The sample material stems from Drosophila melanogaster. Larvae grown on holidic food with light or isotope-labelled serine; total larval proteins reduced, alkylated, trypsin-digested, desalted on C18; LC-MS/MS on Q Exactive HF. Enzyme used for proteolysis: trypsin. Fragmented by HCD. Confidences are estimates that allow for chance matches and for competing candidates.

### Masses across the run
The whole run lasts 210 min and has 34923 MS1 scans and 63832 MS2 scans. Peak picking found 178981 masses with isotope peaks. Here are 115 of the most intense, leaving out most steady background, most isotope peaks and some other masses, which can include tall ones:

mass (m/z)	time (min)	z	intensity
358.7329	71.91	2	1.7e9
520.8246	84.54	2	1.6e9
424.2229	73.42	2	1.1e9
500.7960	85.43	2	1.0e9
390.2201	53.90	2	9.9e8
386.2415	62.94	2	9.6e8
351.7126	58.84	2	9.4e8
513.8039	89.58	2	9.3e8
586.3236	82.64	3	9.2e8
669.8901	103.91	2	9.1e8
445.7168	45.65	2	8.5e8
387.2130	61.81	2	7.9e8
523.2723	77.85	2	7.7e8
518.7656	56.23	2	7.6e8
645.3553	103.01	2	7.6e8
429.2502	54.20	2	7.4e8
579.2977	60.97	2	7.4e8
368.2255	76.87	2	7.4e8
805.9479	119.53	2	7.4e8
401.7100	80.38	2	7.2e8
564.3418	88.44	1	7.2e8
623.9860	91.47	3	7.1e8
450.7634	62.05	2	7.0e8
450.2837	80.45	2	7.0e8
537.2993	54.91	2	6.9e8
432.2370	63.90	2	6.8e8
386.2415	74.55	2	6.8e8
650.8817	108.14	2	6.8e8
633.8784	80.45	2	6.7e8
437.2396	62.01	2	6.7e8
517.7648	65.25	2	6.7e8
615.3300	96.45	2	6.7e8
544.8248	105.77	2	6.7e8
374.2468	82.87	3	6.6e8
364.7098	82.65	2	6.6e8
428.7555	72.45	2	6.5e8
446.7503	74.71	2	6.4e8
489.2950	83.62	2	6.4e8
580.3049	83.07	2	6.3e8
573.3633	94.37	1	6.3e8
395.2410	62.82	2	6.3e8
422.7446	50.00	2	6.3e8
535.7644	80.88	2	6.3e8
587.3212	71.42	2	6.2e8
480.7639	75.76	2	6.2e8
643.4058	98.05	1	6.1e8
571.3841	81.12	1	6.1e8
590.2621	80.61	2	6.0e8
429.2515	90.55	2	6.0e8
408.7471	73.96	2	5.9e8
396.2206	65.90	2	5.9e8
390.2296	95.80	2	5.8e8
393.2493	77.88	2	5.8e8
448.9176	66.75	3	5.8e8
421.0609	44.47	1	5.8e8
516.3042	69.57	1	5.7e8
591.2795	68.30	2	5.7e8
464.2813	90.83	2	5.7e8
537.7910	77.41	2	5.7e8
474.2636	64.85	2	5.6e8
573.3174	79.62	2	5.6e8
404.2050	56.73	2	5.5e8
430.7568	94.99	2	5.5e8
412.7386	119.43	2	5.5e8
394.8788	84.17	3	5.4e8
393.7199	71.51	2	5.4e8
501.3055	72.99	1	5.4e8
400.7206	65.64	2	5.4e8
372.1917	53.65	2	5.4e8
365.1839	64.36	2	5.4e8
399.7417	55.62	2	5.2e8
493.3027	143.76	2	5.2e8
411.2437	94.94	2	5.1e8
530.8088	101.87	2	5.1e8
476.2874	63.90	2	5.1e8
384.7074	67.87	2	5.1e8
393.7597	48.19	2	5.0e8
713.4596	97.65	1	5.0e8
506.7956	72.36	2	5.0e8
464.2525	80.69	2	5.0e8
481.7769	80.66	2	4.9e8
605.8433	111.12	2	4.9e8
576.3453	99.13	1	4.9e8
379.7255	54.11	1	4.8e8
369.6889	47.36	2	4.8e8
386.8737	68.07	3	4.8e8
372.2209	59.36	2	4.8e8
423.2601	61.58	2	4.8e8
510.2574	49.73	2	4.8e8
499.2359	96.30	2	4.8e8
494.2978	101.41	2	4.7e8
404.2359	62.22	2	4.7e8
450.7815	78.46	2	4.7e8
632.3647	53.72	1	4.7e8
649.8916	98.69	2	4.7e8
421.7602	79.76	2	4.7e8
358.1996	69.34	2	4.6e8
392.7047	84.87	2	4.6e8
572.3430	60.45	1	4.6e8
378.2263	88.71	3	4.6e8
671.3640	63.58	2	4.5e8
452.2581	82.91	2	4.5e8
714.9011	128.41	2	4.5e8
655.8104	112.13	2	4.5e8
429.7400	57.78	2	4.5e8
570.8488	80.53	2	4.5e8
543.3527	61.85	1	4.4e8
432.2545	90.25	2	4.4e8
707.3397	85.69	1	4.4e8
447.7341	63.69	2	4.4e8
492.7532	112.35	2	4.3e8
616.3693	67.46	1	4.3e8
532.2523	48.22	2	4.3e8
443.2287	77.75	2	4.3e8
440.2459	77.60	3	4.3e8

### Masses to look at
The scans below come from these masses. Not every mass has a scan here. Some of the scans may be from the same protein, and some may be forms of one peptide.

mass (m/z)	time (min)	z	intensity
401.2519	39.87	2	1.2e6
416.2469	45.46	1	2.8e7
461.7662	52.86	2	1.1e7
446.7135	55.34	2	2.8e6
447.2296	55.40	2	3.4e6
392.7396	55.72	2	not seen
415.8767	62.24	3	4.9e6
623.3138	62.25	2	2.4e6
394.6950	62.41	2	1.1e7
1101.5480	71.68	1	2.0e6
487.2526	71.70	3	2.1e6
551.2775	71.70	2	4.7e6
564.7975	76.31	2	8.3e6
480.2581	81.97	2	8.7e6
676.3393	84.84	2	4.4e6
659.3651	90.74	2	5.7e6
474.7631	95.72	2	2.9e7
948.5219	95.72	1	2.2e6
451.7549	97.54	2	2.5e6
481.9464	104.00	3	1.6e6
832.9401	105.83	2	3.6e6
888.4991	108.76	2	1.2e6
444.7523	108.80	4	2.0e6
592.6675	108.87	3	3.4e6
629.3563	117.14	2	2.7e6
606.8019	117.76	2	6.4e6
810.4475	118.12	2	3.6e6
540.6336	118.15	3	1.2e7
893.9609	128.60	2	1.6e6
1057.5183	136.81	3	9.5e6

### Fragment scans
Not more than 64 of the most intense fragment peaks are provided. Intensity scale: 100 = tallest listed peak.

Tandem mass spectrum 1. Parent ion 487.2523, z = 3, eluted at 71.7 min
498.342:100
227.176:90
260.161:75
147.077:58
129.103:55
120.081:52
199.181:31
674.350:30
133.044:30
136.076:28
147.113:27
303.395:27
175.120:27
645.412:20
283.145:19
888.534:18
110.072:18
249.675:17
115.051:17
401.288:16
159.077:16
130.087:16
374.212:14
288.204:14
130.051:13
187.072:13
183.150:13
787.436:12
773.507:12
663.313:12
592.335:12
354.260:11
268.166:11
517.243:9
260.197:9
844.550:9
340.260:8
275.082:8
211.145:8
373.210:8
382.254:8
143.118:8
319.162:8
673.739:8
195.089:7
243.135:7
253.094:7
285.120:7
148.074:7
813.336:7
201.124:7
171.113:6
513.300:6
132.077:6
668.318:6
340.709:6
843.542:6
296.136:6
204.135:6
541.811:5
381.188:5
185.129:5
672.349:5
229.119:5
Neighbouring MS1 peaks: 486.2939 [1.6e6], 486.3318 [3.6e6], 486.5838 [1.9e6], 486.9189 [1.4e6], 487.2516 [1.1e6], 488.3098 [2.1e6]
Explained peaks:
110.072 Imm-H
115.051 b2
120.081 Imm-F
133.044 Imm-C(cam)
175.120 y1
249.675 y4^2
275.082 b3
288.204 y2
296.136 int(TGH)
381.188 int(HDK)
401.288 y3
498.342 y4
513.300 y8^2
541.811 y9^2
592.335 y10^2
645.412 y5
672.349 y11^2
773.507 y6
813.336 b8
888.534 y7
Possible peptides:
  GGC[Carbamidomethyl]TGHDKFPILR isolated at M+2: 99%
From: Chitinase-like protein Idgf4 (Idgf4, Q9W303)

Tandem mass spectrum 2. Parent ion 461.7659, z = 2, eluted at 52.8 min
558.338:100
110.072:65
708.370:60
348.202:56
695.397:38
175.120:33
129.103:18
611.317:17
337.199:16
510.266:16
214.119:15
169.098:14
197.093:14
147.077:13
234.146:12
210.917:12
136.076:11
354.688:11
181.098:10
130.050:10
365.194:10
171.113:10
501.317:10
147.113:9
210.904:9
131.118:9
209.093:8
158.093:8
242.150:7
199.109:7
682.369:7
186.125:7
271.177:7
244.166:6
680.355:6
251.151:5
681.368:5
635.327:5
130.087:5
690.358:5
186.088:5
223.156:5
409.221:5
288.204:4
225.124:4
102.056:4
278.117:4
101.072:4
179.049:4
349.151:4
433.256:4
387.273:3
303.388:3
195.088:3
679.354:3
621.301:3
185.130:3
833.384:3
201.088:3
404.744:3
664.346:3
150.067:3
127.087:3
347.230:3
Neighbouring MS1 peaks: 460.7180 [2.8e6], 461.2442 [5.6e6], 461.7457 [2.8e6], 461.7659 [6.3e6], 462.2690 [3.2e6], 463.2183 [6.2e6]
Explained peaks:
110.072 Imm-H
158.093 y1-17
171.113 int(GL)
175.120 y1
186.125 int(NV-28)
195.088 int(HG)
214.119 int(NV)
223.156 int(LH-28)
251.151 int(LH)
271.177 y2-17
288.204 y2
337.199 a4
348.202 y6^2
365.194 b4
387.273 y3
404.744 y7^2
433.256 y8^2
501.317 y4
558.338 y5
635.327 b7
695.397 y6
Possible peptides:
  GGLHGNVLR: 99%
From: Alanine--glyoxylate aminotransferase 2, mitochondrial (CG11241, Q95TT3)

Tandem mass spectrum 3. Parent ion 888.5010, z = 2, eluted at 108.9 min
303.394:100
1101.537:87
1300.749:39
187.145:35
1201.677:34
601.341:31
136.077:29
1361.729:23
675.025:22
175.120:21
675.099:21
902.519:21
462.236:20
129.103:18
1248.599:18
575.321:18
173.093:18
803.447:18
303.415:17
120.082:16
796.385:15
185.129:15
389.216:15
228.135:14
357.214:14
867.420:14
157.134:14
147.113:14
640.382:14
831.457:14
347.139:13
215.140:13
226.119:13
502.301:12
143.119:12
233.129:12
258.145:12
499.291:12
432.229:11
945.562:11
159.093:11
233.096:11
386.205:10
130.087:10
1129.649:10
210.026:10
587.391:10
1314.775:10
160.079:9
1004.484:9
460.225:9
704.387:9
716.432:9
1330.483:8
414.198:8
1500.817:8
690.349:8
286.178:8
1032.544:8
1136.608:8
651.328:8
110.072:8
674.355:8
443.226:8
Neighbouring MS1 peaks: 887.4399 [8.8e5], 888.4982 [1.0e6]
Explained peaks:
110.072 Imm-H
129.103 y1-18
130.087 y1-17
147.113 y1
159.093 Imm-W
258.145 y2-18
462.236 y3
575.321 y4
601.341 b11^2
640.382 b6
690.349 y5
1136.608 y9
1201.677 b11
1314.775 b12
1500.817 b13
Possible peptides:
  RTPLATPHVLDIWEK: 90%
From: Alanine--glyoxylate aminotransferase 2, mitochondrial (CG11241, Q95TT3)

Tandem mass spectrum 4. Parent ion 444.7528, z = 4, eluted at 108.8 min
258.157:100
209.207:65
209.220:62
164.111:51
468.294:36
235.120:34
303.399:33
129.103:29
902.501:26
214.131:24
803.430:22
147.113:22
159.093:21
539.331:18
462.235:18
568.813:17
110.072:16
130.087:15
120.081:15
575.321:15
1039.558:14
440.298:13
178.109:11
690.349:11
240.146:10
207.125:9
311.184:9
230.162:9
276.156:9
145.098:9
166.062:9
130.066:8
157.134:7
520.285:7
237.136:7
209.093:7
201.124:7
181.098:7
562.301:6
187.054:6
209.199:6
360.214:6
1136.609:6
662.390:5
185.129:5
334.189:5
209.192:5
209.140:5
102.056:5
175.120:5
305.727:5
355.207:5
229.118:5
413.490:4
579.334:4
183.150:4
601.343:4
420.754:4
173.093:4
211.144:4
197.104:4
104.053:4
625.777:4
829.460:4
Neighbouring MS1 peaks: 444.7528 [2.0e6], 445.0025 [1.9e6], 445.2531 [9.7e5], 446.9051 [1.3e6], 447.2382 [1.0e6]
Same neutral mass as scan 3, at another charge and at about the same time. Shared peaks include scan 3's b11^2, y1, y3, y4, y5 and y9.
Explained peaks:
102.056 Imm-E
110.072 Imm-H
129.103 y1-18
130.066 y2-17^2
130.087 y1-17
145.098 int(AT-28)
147.113 y1
157.134 int(LA-28)
159.093 Imm-W
173.093 int(AT)
178.109 b3^2
183.150 int(PL-28)
185.129 int(LA)
201.124 int(LD-28)
207.125 int(PH-28)
209.140 int(HV-28)
211.144 int(PL)
229.118 int(LD)
230.162 a2
235.120 int(PH)
237.136 int(HV)
240.146 b2-18
258.157 b2
276.156 y2
334.189 int(PHV)
355.207 b3
360.214 b7-18^2
440.298 a4
462.235 y3
468.294 b4
520.285 y8^2
539.331 b5
562.301 int(PHVLD)
568.813 y9^2
575.321 y4
601.343 b11^2
690.349 y5
803.430 y6
902.501 y7
1039.558 y8
1136.609 y9
Possible peptides:
  RTPLATPHVLDIWEK: 99%
From: Alanine--glyoxylate aminotransferase 2, mitochondrial (CG11241, Q95TT3)

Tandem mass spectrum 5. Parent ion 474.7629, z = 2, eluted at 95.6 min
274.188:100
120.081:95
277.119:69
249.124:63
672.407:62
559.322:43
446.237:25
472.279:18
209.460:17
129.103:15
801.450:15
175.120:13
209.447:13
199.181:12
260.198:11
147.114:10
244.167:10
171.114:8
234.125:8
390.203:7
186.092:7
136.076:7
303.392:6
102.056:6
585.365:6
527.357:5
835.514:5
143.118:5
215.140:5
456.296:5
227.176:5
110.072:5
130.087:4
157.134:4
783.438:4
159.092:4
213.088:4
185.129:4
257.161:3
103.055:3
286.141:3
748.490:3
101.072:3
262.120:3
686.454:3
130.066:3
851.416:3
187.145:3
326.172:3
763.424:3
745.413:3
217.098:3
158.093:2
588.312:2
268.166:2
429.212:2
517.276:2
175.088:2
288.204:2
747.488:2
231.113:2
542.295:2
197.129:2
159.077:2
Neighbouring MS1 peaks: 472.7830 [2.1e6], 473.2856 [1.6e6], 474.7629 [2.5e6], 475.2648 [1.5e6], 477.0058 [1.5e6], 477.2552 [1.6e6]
Explained peaks:
102.056 Imm-E
120.081 Imm-F
143.118 int(IG-28)
158.093 y1-17
171.114 int(IG)
175.120 y1
199.181 int(II-28)
227.176 int(II)
249.124 a2
257.161 y2-17
274.188 y2
277.119 b2
286.141 int(IGD)
390.203 b3
429.212 y4-17
446.237 y4
542.295 b5-18
559.322 y5
672.407 y6
783.438 y7-18
801.450 y7
Possible peptides:
  FEIIGDVR: 99%
From: Alanine--glyoxylate aminotransferase 2, mitochondrial (CG11241, Q95TT3)

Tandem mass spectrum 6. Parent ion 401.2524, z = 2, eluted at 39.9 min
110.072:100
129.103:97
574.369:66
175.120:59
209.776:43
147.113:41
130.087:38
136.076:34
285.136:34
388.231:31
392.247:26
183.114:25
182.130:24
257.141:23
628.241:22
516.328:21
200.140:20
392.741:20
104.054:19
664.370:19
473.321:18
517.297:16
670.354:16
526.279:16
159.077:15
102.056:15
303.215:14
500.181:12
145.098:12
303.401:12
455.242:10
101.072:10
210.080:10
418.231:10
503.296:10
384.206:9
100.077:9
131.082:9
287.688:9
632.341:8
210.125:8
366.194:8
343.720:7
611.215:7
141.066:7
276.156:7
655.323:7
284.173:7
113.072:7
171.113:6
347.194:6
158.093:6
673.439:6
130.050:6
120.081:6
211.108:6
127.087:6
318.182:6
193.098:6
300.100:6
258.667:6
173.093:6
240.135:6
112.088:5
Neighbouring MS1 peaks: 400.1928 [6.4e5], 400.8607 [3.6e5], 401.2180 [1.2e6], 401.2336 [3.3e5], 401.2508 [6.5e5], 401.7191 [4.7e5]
Explained peaks:
101.072 a1
112.088 Imm-R-17
158.093 y1-17
175.120 y1
200.140 a2
210.125 b2-18
211.108 b2-17
287.688 y5^2
303.215 y2
392.247 parent-18^2
392.741 parent-17^2
473.321 y4
574.369 y5
673.439 y6
Possible peptides:
  QVTGLKR: 98%
From: Chitinase-like protein Idgf4 (Idgf4, Q9W303)
Likely co-fragmented peptide: HFVAAEK [z=2] - y1 147.113, y2 276.156, b2 285.136, y3 347.194, b3 384.206, y4 418.231, b4 455.242, y5 517.297, b5 526.279, b6 655.323, y6 664.370

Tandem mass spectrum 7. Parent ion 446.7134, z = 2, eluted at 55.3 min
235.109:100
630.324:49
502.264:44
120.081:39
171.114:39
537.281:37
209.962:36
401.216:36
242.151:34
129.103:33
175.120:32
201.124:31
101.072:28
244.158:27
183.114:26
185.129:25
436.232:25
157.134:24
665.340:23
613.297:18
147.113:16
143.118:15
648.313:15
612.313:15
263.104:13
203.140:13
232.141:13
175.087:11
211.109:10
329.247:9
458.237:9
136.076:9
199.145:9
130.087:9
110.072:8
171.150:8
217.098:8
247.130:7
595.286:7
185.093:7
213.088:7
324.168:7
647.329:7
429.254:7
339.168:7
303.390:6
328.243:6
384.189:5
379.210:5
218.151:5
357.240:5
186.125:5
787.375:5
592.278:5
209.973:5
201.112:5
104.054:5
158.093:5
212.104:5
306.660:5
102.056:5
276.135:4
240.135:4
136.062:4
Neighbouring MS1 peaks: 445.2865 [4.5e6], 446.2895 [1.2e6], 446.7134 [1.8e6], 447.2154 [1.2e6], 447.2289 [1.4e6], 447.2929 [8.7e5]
Explained peaks:
101.072 Imm-Q
102.056 Imm-E
120.081 Imm-F
158.093 y1-17
175.120 y1
235.109 a2
263.104 b2
306.660 y5-18^2
384.189 y3-17
401.216 y3
502.264 y4
612.313 y5-18
613.297 y5-17
630.324 y5
Possible peptides:
  DFQTPER: 95%
From: Chitinase-like protein Idgf4 (Idgf4, Q9W303) (or a close relative)

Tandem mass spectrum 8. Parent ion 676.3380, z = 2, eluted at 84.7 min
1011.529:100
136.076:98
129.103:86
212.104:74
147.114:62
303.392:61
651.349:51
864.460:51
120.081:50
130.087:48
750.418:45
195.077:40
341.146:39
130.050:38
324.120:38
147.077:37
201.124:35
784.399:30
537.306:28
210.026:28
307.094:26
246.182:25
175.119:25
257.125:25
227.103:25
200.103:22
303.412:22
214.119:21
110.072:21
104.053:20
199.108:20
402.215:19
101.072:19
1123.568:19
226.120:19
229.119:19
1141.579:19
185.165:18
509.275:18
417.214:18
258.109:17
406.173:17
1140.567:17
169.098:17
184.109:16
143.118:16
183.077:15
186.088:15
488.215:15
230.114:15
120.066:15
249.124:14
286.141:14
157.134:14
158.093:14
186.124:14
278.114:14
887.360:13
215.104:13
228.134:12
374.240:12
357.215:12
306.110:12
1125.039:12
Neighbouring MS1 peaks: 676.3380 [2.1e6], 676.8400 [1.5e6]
Explained peaks:
101.072 Imm-Q
120.081 Imm-F
129.103 y1-18
130.087 y1-17
136.076 Imm-Y
147.114 y1
184.109 a2
186.124 int(NV-28)
195.077 b2-17
199.108 int(PE-28)
212.104 b2
214.119 int(NV)
227.103 int(PE)
228.134 int(QV)
246.182 y2
278.114 int(NY)
324.120 b3-17
341.146 b3
357.215 y3-17
374.240 y3
406.173 int(NYQ)
488.215 b4
537.306 y4
651.349 y5
750.418 y6
864.460 y7
1011.529 y8
1140.567 y9
1141.579 y9 iso1
Possible peptides:
  NPEFNVNYQVK: 99%
From: Chitinase-like protein Idgf4 (Idgf4, Q9W303)

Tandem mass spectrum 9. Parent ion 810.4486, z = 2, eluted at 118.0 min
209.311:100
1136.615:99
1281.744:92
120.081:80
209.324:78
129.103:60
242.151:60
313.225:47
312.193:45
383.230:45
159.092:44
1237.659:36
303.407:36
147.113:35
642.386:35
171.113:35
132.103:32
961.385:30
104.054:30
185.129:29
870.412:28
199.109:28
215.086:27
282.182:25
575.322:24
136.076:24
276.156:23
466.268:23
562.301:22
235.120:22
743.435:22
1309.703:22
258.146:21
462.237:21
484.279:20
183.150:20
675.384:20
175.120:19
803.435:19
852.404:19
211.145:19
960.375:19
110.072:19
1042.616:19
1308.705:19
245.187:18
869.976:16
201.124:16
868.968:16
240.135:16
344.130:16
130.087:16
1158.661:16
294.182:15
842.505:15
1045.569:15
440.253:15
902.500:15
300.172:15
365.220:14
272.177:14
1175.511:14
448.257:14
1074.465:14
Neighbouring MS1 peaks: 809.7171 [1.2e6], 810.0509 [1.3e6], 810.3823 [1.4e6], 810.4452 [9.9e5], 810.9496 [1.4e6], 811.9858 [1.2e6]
Relative to scan 4, the neutral mass is about 156.10 Da lighter. Recurring here: scan 4's y1, y2, y3, y4, y6, y7 and y9. Moved by the same mass: scan 4's b3 to 199.109 (b2 here), b4 to 312.193 (b3 here), b5 to 383.230 (b4 here).
Explained peaks:
110.072 Imm-H
129.103 y1-18
130.087 y1-17
147.113 y1
159.092 Imm-W
171.113 a2
199.109 b2
258.146 y2-18
276.156 y2
282.182 int(PLA)
294.182 b3-18
312.193 b3
365.220 b4-18
383.230 b4
462.237 y3
466.268 b5-18
484.279 b5
562.301 int(PHVLD)
575.322 y4
675.384 int(PHVLDI)
803.435 y6
902.500 y7
1045.569 b10
1136.615 y9
1158.661 b11
1237.659 y10
1308.705 y11
1309.703 y11 iso1
Possible peptides:
  TPLATPHVLDIWEK: 99%
From: Alanine--glyoxylate aminotransferase 2, mitochondrial (CG11241, Q95TT3)

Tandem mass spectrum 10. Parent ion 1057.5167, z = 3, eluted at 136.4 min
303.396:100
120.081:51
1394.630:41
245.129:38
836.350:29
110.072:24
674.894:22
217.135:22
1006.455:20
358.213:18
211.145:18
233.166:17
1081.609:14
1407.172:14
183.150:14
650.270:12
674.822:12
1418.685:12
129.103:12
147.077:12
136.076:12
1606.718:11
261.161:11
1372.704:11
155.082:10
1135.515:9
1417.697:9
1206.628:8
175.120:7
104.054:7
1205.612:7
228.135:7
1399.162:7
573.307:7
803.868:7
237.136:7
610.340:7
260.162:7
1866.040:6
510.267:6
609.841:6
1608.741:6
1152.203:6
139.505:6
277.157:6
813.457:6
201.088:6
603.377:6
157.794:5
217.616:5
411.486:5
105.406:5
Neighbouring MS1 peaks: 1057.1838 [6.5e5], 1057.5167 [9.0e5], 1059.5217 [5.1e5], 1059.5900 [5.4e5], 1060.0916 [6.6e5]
Explained peaks:
104.054 Imm-M
110.072 Imm-H
120.081 Imm-F
136.076 Imm-Y
155.082 int(PG)
175.120 y1
183.150 int(PL-28)
211.145 int(PL)
217.135 a2
237.136 int(VH)
245.129 b2
358.213 b3
609.841 b12^2
610.340 b12^2 iso1
650.270 y6
836.350 y7
1006.455 y9
1081.609 b11
1394.630 y12
1417.697 b27^2
1606.718 y14
Possible peptides:
  FPLPGVNSGLVHVMNPDPYQGIWGGSNC[Carbamidomethyl]R isolated at M+2: 90%
From: Alanine--glyoxylate aminotransferase 2, mitochondrial (CG11241, Q95TT3)

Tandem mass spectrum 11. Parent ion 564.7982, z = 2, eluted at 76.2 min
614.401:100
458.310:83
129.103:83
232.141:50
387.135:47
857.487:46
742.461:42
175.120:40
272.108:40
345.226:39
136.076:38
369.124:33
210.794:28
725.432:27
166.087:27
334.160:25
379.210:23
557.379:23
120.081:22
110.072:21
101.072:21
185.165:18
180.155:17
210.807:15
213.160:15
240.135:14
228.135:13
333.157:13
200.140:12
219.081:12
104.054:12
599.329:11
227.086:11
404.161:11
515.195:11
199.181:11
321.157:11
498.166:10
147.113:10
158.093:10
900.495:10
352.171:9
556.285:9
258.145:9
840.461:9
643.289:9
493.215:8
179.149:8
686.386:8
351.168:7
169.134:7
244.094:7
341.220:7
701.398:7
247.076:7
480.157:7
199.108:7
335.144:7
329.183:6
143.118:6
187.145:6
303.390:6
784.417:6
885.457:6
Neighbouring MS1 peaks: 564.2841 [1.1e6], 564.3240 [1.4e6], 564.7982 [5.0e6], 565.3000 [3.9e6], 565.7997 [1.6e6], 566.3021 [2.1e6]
Explained peaks:
101.072 Imm-Q
158.093 y1-17
175.120 y1
185.165 int(VL-28)
213.160 int(VL)
232.141 y2
244.094 int(DQ)
272.108 b2
345.226 y3
369.124 b3-18
387.135 b3
458.310 y4
498.166 b4-17
515.195 b4
556.285 parent-17^2
557.379 y5
614.401 y6
725.432 y7-17
742.461 y7
840.461 y8-17
857.487 y8
Possible peptides:
  C[Pyro-carbamidomethyl]KDQGVLLGR: 75%
From: Alanine--glyoxylate aminotransferase 2, mitochondrial (CG11241, Q95TT3), if the peptide is right

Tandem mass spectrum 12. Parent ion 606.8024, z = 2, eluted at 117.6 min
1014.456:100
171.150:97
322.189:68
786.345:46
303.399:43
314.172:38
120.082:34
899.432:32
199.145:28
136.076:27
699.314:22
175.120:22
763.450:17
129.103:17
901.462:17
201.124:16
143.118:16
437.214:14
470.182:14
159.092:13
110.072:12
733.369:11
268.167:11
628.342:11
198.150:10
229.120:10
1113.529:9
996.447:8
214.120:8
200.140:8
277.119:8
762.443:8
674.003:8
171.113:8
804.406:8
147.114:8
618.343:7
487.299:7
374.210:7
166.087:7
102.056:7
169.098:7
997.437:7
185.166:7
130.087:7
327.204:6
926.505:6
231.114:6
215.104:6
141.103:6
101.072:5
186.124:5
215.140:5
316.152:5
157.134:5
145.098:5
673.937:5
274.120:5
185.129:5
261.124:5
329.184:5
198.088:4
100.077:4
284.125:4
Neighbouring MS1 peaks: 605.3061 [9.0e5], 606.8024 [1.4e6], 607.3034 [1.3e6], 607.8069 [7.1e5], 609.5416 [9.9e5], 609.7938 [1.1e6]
Explained peaks:
120.082 Imm-F
171.150 a2
175.120 y1
199.145 b2
201.124 int(LS)
215.104 int(VD)
229.120 int(DL)
314.172 b3
316.152 int(DLS)
322.189 y2
437.214 y3
699.314 y5
786.345 y6
899.432 y7
996.447 y8-18
997.437 y8-17
1014.456 y8
1113.529 y9
Possible peptides:
  VVDLSFDDFR: 99%
From: Chitinase-like protein Idgf4 (Idgf4, Q9W303)

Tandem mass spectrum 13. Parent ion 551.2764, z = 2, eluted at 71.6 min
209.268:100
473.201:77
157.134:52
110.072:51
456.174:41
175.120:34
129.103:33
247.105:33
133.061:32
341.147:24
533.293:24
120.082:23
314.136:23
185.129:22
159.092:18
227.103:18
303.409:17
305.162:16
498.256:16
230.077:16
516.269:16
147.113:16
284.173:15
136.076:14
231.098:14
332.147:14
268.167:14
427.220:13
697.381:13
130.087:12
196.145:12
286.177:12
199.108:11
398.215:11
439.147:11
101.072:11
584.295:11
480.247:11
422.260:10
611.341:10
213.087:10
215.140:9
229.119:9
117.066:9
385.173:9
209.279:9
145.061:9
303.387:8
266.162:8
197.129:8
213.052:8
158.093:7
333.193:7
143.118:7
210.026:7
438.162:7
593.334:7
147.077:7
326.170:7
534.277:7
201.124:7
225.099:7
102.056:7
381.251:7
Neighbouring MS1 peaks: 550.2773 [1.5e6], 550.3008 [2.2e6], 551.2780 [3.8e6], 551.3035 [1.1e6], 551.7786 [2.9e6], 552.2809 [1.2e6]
Explained peaks:
102.056 Imm-E
133.061 y1
157.134 a2
185.129 b2
230.077 y2-17
247.105 y2
268.167 b3-18
286.177 b3
314.136 int(TET-18)
332.147 int(TET)
341.147 int(PEN)
456.174 y4-17
473.201 y4
498.256 b5-18
516.269 b5
611.341 b6-18
Possible peptides:
  AITETLPENN: 99%
From: Alanine--glyoxylate aminotransferase 2, mitochondrial (CG11241, Q95TT3)

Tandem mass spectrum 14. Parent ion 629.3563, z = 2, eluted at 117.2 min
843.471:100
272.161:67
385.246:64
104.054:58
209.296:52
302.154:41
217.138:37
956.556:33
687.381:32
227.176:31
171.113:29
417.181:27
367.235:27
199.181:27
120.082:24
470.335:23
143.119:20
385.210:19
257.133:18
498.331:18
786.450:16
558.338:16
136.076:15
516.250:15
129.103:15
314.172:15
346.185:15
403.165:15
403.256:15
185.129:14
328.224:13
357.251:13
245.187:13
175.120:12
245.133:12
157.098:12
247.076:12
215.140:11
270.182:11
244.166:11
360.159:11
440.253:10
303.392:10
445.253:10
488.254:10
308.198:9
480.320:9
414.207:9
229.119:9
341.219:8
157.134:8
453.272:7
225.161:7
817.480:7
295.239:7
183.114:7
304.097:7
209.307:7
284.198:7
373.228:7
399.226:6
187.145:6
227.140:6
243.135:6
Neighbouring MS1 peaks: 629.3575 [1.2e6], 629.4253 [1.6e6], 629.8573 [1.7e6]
Explained peaks:
104.054 Imm-M
143.119 a2
171.113 b2
175.120 y1
270.182 int(IGV)
302.154 b3
346.185 y3
399.226 int(IGVE)
445.253 y4
558.338 y5
687.381 y6
786.450 y7
843.471 y8
956.556 y9
Possible peptides:
  GLMIGVELVGNR: 99%
From: Alanine--glyoxylate aminotransferase 2, mitochondrial (CG11241, Q95TT3)

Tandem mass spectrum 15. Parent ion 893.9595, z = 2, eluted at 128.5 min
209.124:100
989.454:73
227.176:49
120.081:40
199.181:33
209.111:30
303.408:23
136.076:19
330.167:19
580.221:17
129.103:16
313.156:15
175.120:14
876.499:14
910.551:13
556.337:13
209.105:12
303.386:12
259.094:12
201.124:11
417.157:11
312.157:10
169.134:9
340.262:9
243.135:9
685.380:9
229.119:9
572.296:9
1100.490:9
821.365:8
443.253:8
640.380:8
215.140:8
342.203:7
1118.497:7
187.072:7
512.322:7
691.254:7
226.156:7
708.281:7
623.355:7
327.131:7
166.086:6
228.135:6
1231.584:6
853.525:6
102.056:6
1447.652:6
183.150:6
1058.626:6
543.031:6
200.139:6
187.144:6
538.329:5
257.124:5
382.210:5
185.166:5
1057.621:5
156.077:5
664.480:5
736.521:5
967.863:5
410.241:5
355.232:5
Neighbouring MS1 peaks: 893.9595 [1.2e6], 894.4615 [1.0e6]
Explained peaks:
102.056 Imm-E
136.076 Imm-Y
156.077 y1
199.181 a2
227.176 b2
257.124 y2
312.157 int(LTD-18)
330.167 int(LTD)
340.262 b3
410.241 int(PALQ)
417.157 y3
443.253 int(ILTD)
538.329 b5-18
556.337 b5
580.221 y4
691.254 y5-17
708.281 y5
821.365 y6
989.454 y8
1100.490 y9-18
1118.497 y9
1231.584 y10
1447.652 y12
Possible peptides:
  LILTDLEPALQYC[Carbamidomethyl]TH: 99%
From: Chitinase-like protein Idgf4 (Idgf4, Q9W303)

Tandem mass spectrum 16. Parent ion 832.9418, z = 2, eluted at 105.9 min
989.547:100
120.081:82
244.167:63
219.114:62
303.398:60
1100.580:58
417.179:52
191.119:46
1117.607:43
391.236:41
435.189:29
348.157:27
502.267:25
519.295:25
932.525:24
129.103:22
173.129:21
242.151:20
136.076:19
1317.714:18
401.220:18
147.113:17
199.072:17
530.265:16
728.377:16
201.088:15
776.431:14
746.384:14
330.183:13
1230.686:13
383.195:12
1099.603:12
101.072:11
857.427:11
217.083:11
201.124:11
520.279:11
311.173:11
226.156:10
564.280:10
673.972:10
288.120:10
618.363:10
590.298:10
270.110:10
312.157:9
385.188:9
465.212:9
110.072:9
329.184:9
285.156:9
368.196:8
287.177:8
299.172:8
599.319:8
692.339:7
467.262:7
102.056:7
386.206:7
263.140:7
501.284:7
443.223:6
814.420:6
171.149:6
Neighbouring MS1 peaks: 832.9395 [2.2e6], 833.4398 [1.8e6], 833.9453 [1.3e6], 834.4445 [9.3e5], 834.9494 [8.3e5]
Explained peaks:
101.072 Imm-Q
102.056 Imm-E
120.081 Imm-F
129.103 y1-18
147.113 y1
173.129 int(SI-28)
191.119 a2
199.072 int(ES-18)
201.088 int(AE)
201.124 int(SI)
217.083 int(ES)
219.114 b2
226.156 y2-18
242.151 int(IQ)
244.167 y2
270.110 int(AES-18)
285.156 int(QGV)
288.120 int(AES)
299.172 int(IQG)
311.173 int(SIQ-18)
329.184 int(SIQ)
348.157 b3
386.206 int(SIQG)
391.236 y3
417.179 b4-18
435.189 b4
501.284 y4-18
502.267 y4-17
519.295 y4
530.265 b5-18
618.363 y5
776.431 y7
814.420 b8-18
932.525 y9
989.547 y10
1099.603 y11-18
1100.580 y11-17
1117.607 y11
1230.686 y12
1317.714 y13
Possible peptides:
  FAESIQGVGGTVQFPK: 99%
From: Alanine--glyoxylate aminotransferase 2, mitochondrial (CG11241, Q95TT3)

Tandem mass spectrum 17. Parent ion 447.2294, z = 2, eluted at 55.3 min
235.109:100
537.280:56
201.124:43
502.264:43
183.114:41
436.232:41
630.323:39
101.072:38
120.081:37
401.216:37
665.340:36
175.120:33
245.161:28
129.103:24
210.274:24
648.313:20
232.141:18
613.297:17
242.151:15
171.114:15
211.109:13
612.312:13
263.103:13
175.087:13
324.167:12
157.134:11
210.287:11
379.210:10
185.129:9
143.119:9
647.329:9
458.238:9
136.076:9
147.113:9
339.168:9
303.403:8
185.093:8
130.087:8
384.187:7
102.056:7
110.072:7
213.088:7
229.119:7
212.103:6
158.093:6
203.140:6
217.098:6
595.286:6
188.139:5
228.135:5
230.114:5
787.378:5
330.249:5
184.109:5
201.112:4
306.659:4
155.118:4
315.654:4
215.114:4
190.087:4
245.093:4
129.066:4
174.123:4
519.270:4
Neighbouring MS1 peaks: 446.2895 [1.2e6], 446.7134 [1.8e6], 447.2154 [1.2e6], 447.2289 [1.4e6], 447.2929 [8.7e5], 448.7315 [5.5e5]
Explained peaks:
101.072 Imm-Q
102.056 a1
120.081 Imm-F
158.093 y1-17
175.120 y1
201.124 a2
211.109 b2-18
215.114 y2-17
229.119 b2
232.141 y2
324.167 y6-18^2
339.168 b3-18
379.210 y3
436.232 y4
519.270 y5-18
537.280 y5
647.329 y6-18
648.313 y6-17
665.340 y6
Possible peptides:
  EVQTGFGR: 99%
From: Alanine--glyoxylate aminotransferase 2, mitochondrial (CG11241, Q95TT3)

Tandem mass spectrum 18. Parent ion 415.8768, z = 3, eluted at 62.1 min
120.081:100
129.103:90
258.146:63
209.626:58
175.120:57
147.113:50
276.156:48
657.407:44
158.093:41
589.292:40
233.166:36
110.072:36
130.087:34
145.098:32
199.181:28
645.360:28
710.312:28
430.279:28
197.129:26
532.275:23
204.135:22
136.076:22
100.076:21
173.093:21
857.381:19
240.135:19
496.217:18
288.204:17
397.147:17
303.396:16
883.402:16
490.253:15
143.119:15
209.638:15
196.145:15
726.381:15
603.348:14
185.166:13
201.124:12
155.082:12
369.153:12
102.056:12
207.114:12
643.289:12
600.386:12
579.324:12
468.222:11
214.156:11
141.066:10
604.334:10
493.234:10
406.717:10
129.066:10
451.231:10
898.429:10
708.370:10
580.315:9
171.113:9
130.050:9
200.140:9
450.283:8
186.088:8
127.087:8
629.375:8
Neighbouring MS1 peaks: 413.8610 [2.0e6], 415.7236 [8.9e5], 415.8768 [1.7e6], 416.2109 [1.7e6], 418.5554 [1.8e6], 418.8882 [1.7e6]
Explained peaks:
102.056 Imm-E
110.072 Imm-H
120.081 Imm-F
129.103 y1-18
130.087 y1-17
147.113 y1
233.166 a2
258.146 y2-18
276.156 y2
397.147 int(SGDH)
451.231 int(DHVV)
490.253 y4
493.234 y9^2
708.370 y6-18
726.381 y6
898.429 y8
Possible peptides:
  IFSGDHVVDEK: 99%
From: Chitinase-like protein Idgf4 (Idgf4, Q9W303)

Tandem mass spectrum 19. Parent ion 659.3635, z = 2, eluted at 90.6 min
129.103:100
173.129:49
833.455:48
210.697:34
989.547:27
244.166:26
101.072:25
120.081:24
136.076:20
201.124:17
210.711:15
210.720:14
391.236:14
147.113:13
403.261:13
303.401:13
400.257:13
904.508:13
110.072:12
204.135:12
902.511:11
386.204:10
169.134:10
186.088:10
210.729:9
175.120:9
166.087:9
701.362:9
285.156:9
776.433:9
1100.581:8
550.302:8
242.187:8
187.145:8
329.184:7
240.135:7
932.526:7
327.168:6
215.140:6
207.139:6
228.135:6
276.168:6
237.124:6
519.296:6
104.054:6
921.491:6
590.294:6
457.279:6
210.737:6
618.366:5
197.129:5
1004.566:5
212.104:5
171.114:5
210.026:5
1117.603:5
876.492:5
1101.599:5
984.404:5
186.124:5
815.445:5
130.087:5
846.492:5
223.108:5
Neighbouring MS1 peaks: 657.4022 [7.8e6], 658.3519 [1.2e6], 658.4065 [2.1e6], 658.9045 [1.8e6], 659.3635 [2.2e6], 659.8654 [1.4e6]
Relative to scan 16, the neutral mass is about 347.16 Da lighter. Recurring here: that scan's y2, y3, y4, y5, y7, y9, y10 and y11.
Explained peaks:
101.072 Imm-Q
120.081 Imm-F
129.103 y1-18
130.087 y1-17
147.113 y1
173.129 a2
201.124 b2
244.166 y2
285.156 int(QGV)
329.184 b3
386.204 b4
391.236 y3
519.296 y4
550.302 y11-18^2
618.366 y5
776.433 y7
815.445 y8-18
833.455 y8
932.526 y9
989.547 y10
1100.581 y11-17
1117.603 y11
Possible peptides:
  SIQGVGGTVQFPK: 99%
From: Alanine--glyoxylate aminotransferase 2, mitochondrial (CG11241, Q95TT3)

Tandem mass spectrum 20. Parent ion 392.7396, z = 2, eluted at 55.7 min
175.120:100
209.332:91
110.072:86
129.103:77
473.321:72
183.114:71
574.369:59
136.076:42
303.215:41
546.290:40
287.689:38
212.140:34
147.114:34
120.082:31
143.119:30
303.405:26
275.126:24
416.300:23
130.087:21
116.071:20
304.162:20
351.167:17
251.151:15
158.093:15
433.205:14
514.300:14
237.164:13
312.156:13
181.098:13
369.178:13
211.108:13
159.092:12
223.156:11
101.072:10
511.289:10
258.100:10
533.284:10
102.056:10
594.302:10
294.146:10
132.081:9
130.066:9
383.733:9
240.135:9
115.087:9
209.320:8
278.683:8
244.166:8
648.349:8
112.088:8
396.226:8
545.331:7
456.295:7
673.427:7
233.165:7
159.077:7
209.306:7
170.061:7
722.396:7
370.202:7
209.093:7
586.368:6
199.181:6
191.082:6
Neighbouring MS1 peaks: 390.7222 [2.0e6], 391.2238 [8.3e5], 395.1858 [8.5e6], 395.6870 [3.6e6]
Against scan 6, this peptide measures about 17.03 Da lighter. Recurring here: scan 6's y1, y2, y4, y5 and y5^2.
Explained peaks:
101.072 Imm-Q
112.088 Imm-R-17
158.093 y1-17
175.120 y1
183.114 a2
211.108 b2
237.164 y4^2
278.683 y5-18^2
287.689 y5^2
294.146 b3-18
303.215 y2
312.156 b3
351.167 b4-18
369.178 b4
383.733 parent-18^2
416.300 y3
456.295 y4-17
473.321 y4
574.369 y5
Possible peptides:
  [Gln->pyro-Glu]-QVTGLKR: 99%
From: Chitinase-like protein Idgf4 (Idgf4, Q9W303)

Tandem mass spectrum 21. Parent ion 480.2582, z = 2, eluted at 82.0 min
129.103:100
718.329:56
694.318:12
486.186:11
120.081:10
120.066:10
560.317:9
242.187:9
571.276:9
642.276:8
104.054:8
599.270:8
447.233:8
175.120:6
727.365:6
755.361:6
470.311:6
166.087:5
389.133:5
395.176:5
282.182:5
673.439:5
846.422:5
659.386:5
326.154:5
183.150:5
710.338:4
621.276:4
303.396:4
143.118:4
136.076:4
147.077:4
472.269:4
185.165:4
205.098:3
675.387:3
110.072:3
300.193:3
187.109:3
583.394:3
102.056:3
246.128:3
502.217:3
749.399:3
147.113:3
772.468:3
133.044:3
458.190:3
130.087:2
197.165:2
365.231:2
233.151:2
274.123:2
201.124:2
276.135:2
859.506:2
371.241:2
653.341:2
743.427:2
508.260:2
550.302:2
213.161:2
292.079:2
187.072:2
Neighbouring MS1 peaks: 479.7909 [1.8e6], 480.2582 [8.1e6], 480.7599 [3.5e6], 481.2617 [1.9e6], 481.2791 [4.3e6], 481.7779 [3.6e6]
Explained peaks:
102.056 y1-18
104.054 Imm-M
120.066 y1
133.044 Imm-C(cam)
233.151 y2
242.187 b2
326.154 int(PPM)
389.133 int(PMC[Carbamidomethyl])
486.186 int(PPMC[Carbamidomethyl])
502.217 int(PMC[Carbamidomethyl]I)
599.270 int(PPMC[Carbamidomethyl]I)
621.276 y5
710.338 b6-17
718.329 y6
727.365 b6
846.422 y7
Possible peptides:
  IKPPMC[Carbamidomethyl]IT: 98%
From: Alanine--glyoxylate aminotransferase 2, mitochondrial (CG11241, Q95TT3)

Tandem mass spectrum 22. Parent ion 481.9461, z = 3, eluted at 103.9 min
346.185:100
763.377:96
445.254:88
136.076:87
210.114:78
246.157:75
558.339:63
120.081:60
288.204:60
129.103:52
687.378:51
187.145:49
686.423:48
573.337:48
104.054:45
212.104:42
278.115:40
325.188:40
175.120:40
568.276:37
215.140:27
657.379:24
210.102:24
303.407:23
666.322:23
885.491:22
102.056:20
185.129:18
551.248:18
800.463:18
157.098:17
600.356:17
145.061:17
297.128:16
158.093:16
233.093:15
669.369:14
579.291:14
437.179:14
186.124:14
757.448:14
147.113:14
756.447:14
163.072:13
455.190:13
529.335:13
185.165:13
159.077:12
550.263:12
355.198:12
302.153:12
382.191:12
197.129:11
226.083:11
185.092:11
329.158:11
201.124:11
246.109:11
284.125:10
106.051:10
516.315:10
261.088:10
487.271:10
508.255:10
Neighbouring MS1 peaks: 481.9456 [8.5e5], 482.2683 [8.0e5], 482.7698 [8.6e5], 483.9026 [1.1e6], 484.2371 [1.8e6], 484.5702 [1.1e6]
Explained peaks:
102.056 Imm-E
104.054 Imm-M
158.093 y1-17
175.120 y1
186.124 b2
302.153 int(GLM)
329.158 y3-17
346.185 y3
445.254 y4
487.271 b5
558.339 y5
600.356 b6
657.379 b7
669.369 y6-18
687.378 y6
756.447 b8
757.448 b8 iso1
885.491 b9
Possible peptides:
  GKGLMIGVELVGNR isolated at M+1: 99%
From: Alanine--glyoxylate aminotransferase 2, mitochondrial (CG11241, Q95TT3)

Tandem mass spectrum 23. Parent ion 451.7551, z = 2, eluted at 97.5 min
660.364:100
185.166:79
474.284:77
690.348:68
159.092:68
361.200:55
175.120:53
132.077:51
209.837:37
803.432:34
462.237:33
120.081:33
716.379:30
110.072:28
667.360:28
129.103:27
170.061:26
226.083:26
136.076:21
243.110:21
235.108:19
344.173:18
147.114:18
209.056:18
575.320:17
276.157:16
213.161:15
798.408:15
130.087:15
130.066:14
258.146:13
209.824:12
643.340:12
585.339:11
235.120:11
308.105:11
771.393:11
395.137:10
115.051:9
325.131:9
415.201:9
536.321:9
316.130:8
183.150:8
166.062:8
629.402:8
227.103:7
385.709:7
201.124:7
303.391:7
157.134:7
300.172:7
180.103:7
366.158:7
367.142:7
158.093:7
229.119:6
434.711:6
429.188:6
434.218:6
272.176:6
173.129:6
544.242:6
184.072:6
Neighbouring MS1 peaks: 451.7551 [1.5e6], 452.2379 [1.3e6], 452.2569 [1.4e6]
Relative to scan 9, this peptide measures about 717.39 Da lighter. Shared peaks include that scan's y1, y2, y3, y4 and y6.
Explained peaks:
129.103 y1-18
130.087 y1-17
147.114 y1
159.092 Imm-W
185.166 a2
213.161 b2
258.146 y2-18
276.157 y2
415.201 int(DIW)
462.237 y3
544.242 int(DIWE)
575.320 y4
690.348 y5
803.432 y6
Possible peptides:
  VLDIWEK: 99%
From: Alanine--glyoxylate aminotransferase 2, mitochondrial (CG11241, Q95TT3)

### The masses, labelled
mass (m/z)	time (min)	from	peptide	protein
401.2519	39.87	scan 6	QVTGLKR	Idgf4
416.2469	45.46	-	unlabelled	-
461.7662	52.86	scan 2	GGLHGNVLR	Alanine--glyoxylate aminotransferase 2, mitochondrial (Q95TT3)
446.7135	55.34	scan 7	DFQTPER	Idgf4 (or a close relative)
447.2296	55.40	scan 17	EVQTGFGR	Alanine--glyoxylate aminotransferase 2, mitochondrial (Q95TT3)
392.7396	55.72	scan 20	[Gln->pyro-Glu]-QVTGLKR	Idgf4
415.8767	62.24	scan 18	IFSGDHVVDEK	Idgf4
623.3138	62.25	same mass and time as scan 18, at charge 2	IFSGDHVVDEK	Idgf4
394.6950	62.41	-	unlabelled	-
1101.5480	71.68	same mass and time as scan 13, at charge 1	AITETLPENN	Alanine--glyoxylate aminotransferase 2, mitochondrial (Q95TT3)
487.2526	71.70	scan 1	GGC[Carbamidomethyl]TGHDKFPILR isolated at M+2	Idgf4
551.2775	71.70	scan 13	AITETLPENN	Alanine--glyoxylate aminotransferase 2, mitochondrial (Q95TT3)
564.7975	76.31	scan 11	C[Pyro-carbamidomethyl]KDQGVLLGR (uncertain)	Alanine--glyoxylate aminotransferase 2, mitochondrial (Q95TT3), if the peptide is right
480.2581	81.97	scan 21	IKPPMC[Carbamidomethyl]IT	Alanine--glyoxylate aminotransferase 2, mitochondrial (Q95TT3)
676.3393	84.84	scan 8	NPEFNVNYQVK	Idgf4
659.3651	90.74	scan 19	SIQGVGGTVQFPK	Alanine--glyoxylate aminotransferase 2, mitochondrial (Q95TT3)
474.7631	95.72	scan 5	FEIIGDVR	Alanine--glyoxylate aminotransferase 2, mitochondrial (Q95TT3)
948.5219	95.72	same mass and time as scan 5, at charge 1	FEIIGDVR	Alanine--glyoxylate aminotransferase 2, mitochondrial (Q95TT3)
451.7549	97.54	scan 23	VLDIWEK	Alanine--glyoxylate aminotransferase 2, mitochondrial (Q95TT3)
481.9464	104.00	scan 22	GKGLMIGVELVGNR isolated at M+1	Alanine--glyoxylate aminotransferase 2, mitochondrial (Q95TT3)
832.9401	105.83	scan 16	FAESIQGVGGTVQFPK	Alanine--glyoxylate aminotransferase 2, mitochondrial (Q95TT3)
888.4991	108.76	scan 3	RTPLATPHVLDIWEK	Alanine--glyoxylate aminotransferase 2, mitochondrial (Q95TT3)
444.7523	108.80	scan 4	RTPLATPHVLDIWEK	Alanine--glyoxylate aminotransferase 2, mitochondrial (Q95TT3)
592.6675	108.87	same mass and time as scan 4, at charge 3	RTPLATPHVLDIWEK	Alanine--glyoxylate aminotransferase 2, mitochondrial (Q95TT3)
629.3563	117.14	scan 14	GLMIGVELVGNR	Alanine--glyoxylate aminotransferase 2, mitochondrial (Q95TT3)
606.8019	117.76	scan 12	VVDLSFDDFR	Idgf4
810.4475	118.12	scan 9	TPLATPHVLDIWEK	Alanine--glyoxylate aminotransferase 2, mitochondrial (Q95TT3)
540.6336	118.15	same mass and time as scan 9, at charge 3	TPLATPHVLDIWEK	Alanine--glyoxylate aminotransferase 2, mitochondrial (Q95TT3)
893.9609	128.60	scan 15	LILTDLEPALQYC[Carbamidomethyl]TH	Idgf4
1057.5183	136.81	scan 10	FPLPGVNSGLVHVMNPDPYQGIWGGSNC[Carbamidomethyl]R isolated at M+2	Alanine--glyoxylate aminotransferase 2, mitochondrial (Q95TT3)

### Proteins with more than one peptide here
- Scans 1, 6, 7, 8, 12, 15, 18 and 20: 7 peptides of Chitinase-like protein Idgf4 (Idgf4, Q9W303). These scans cover residues 44-58, 91-97, 179-189, 247-253, 271-281 and 414-436 of its 442 residues. 1 of the peptides could also come from a close relative.
- Scans 2, 3, 4, 5, 9, 10, 13, 14, 16, 17, 19, 21, 22 and 23: 13 peptides of Alanine--glyoxylate aminotransferase 2, mitochondrial (CG11241, Q95TT3). These scans cover residues 210-238, 281-296, 317-324, 420-441, 444-458, 469-485 and 499-508 of its 508 residues. Scan 11 may belong here too.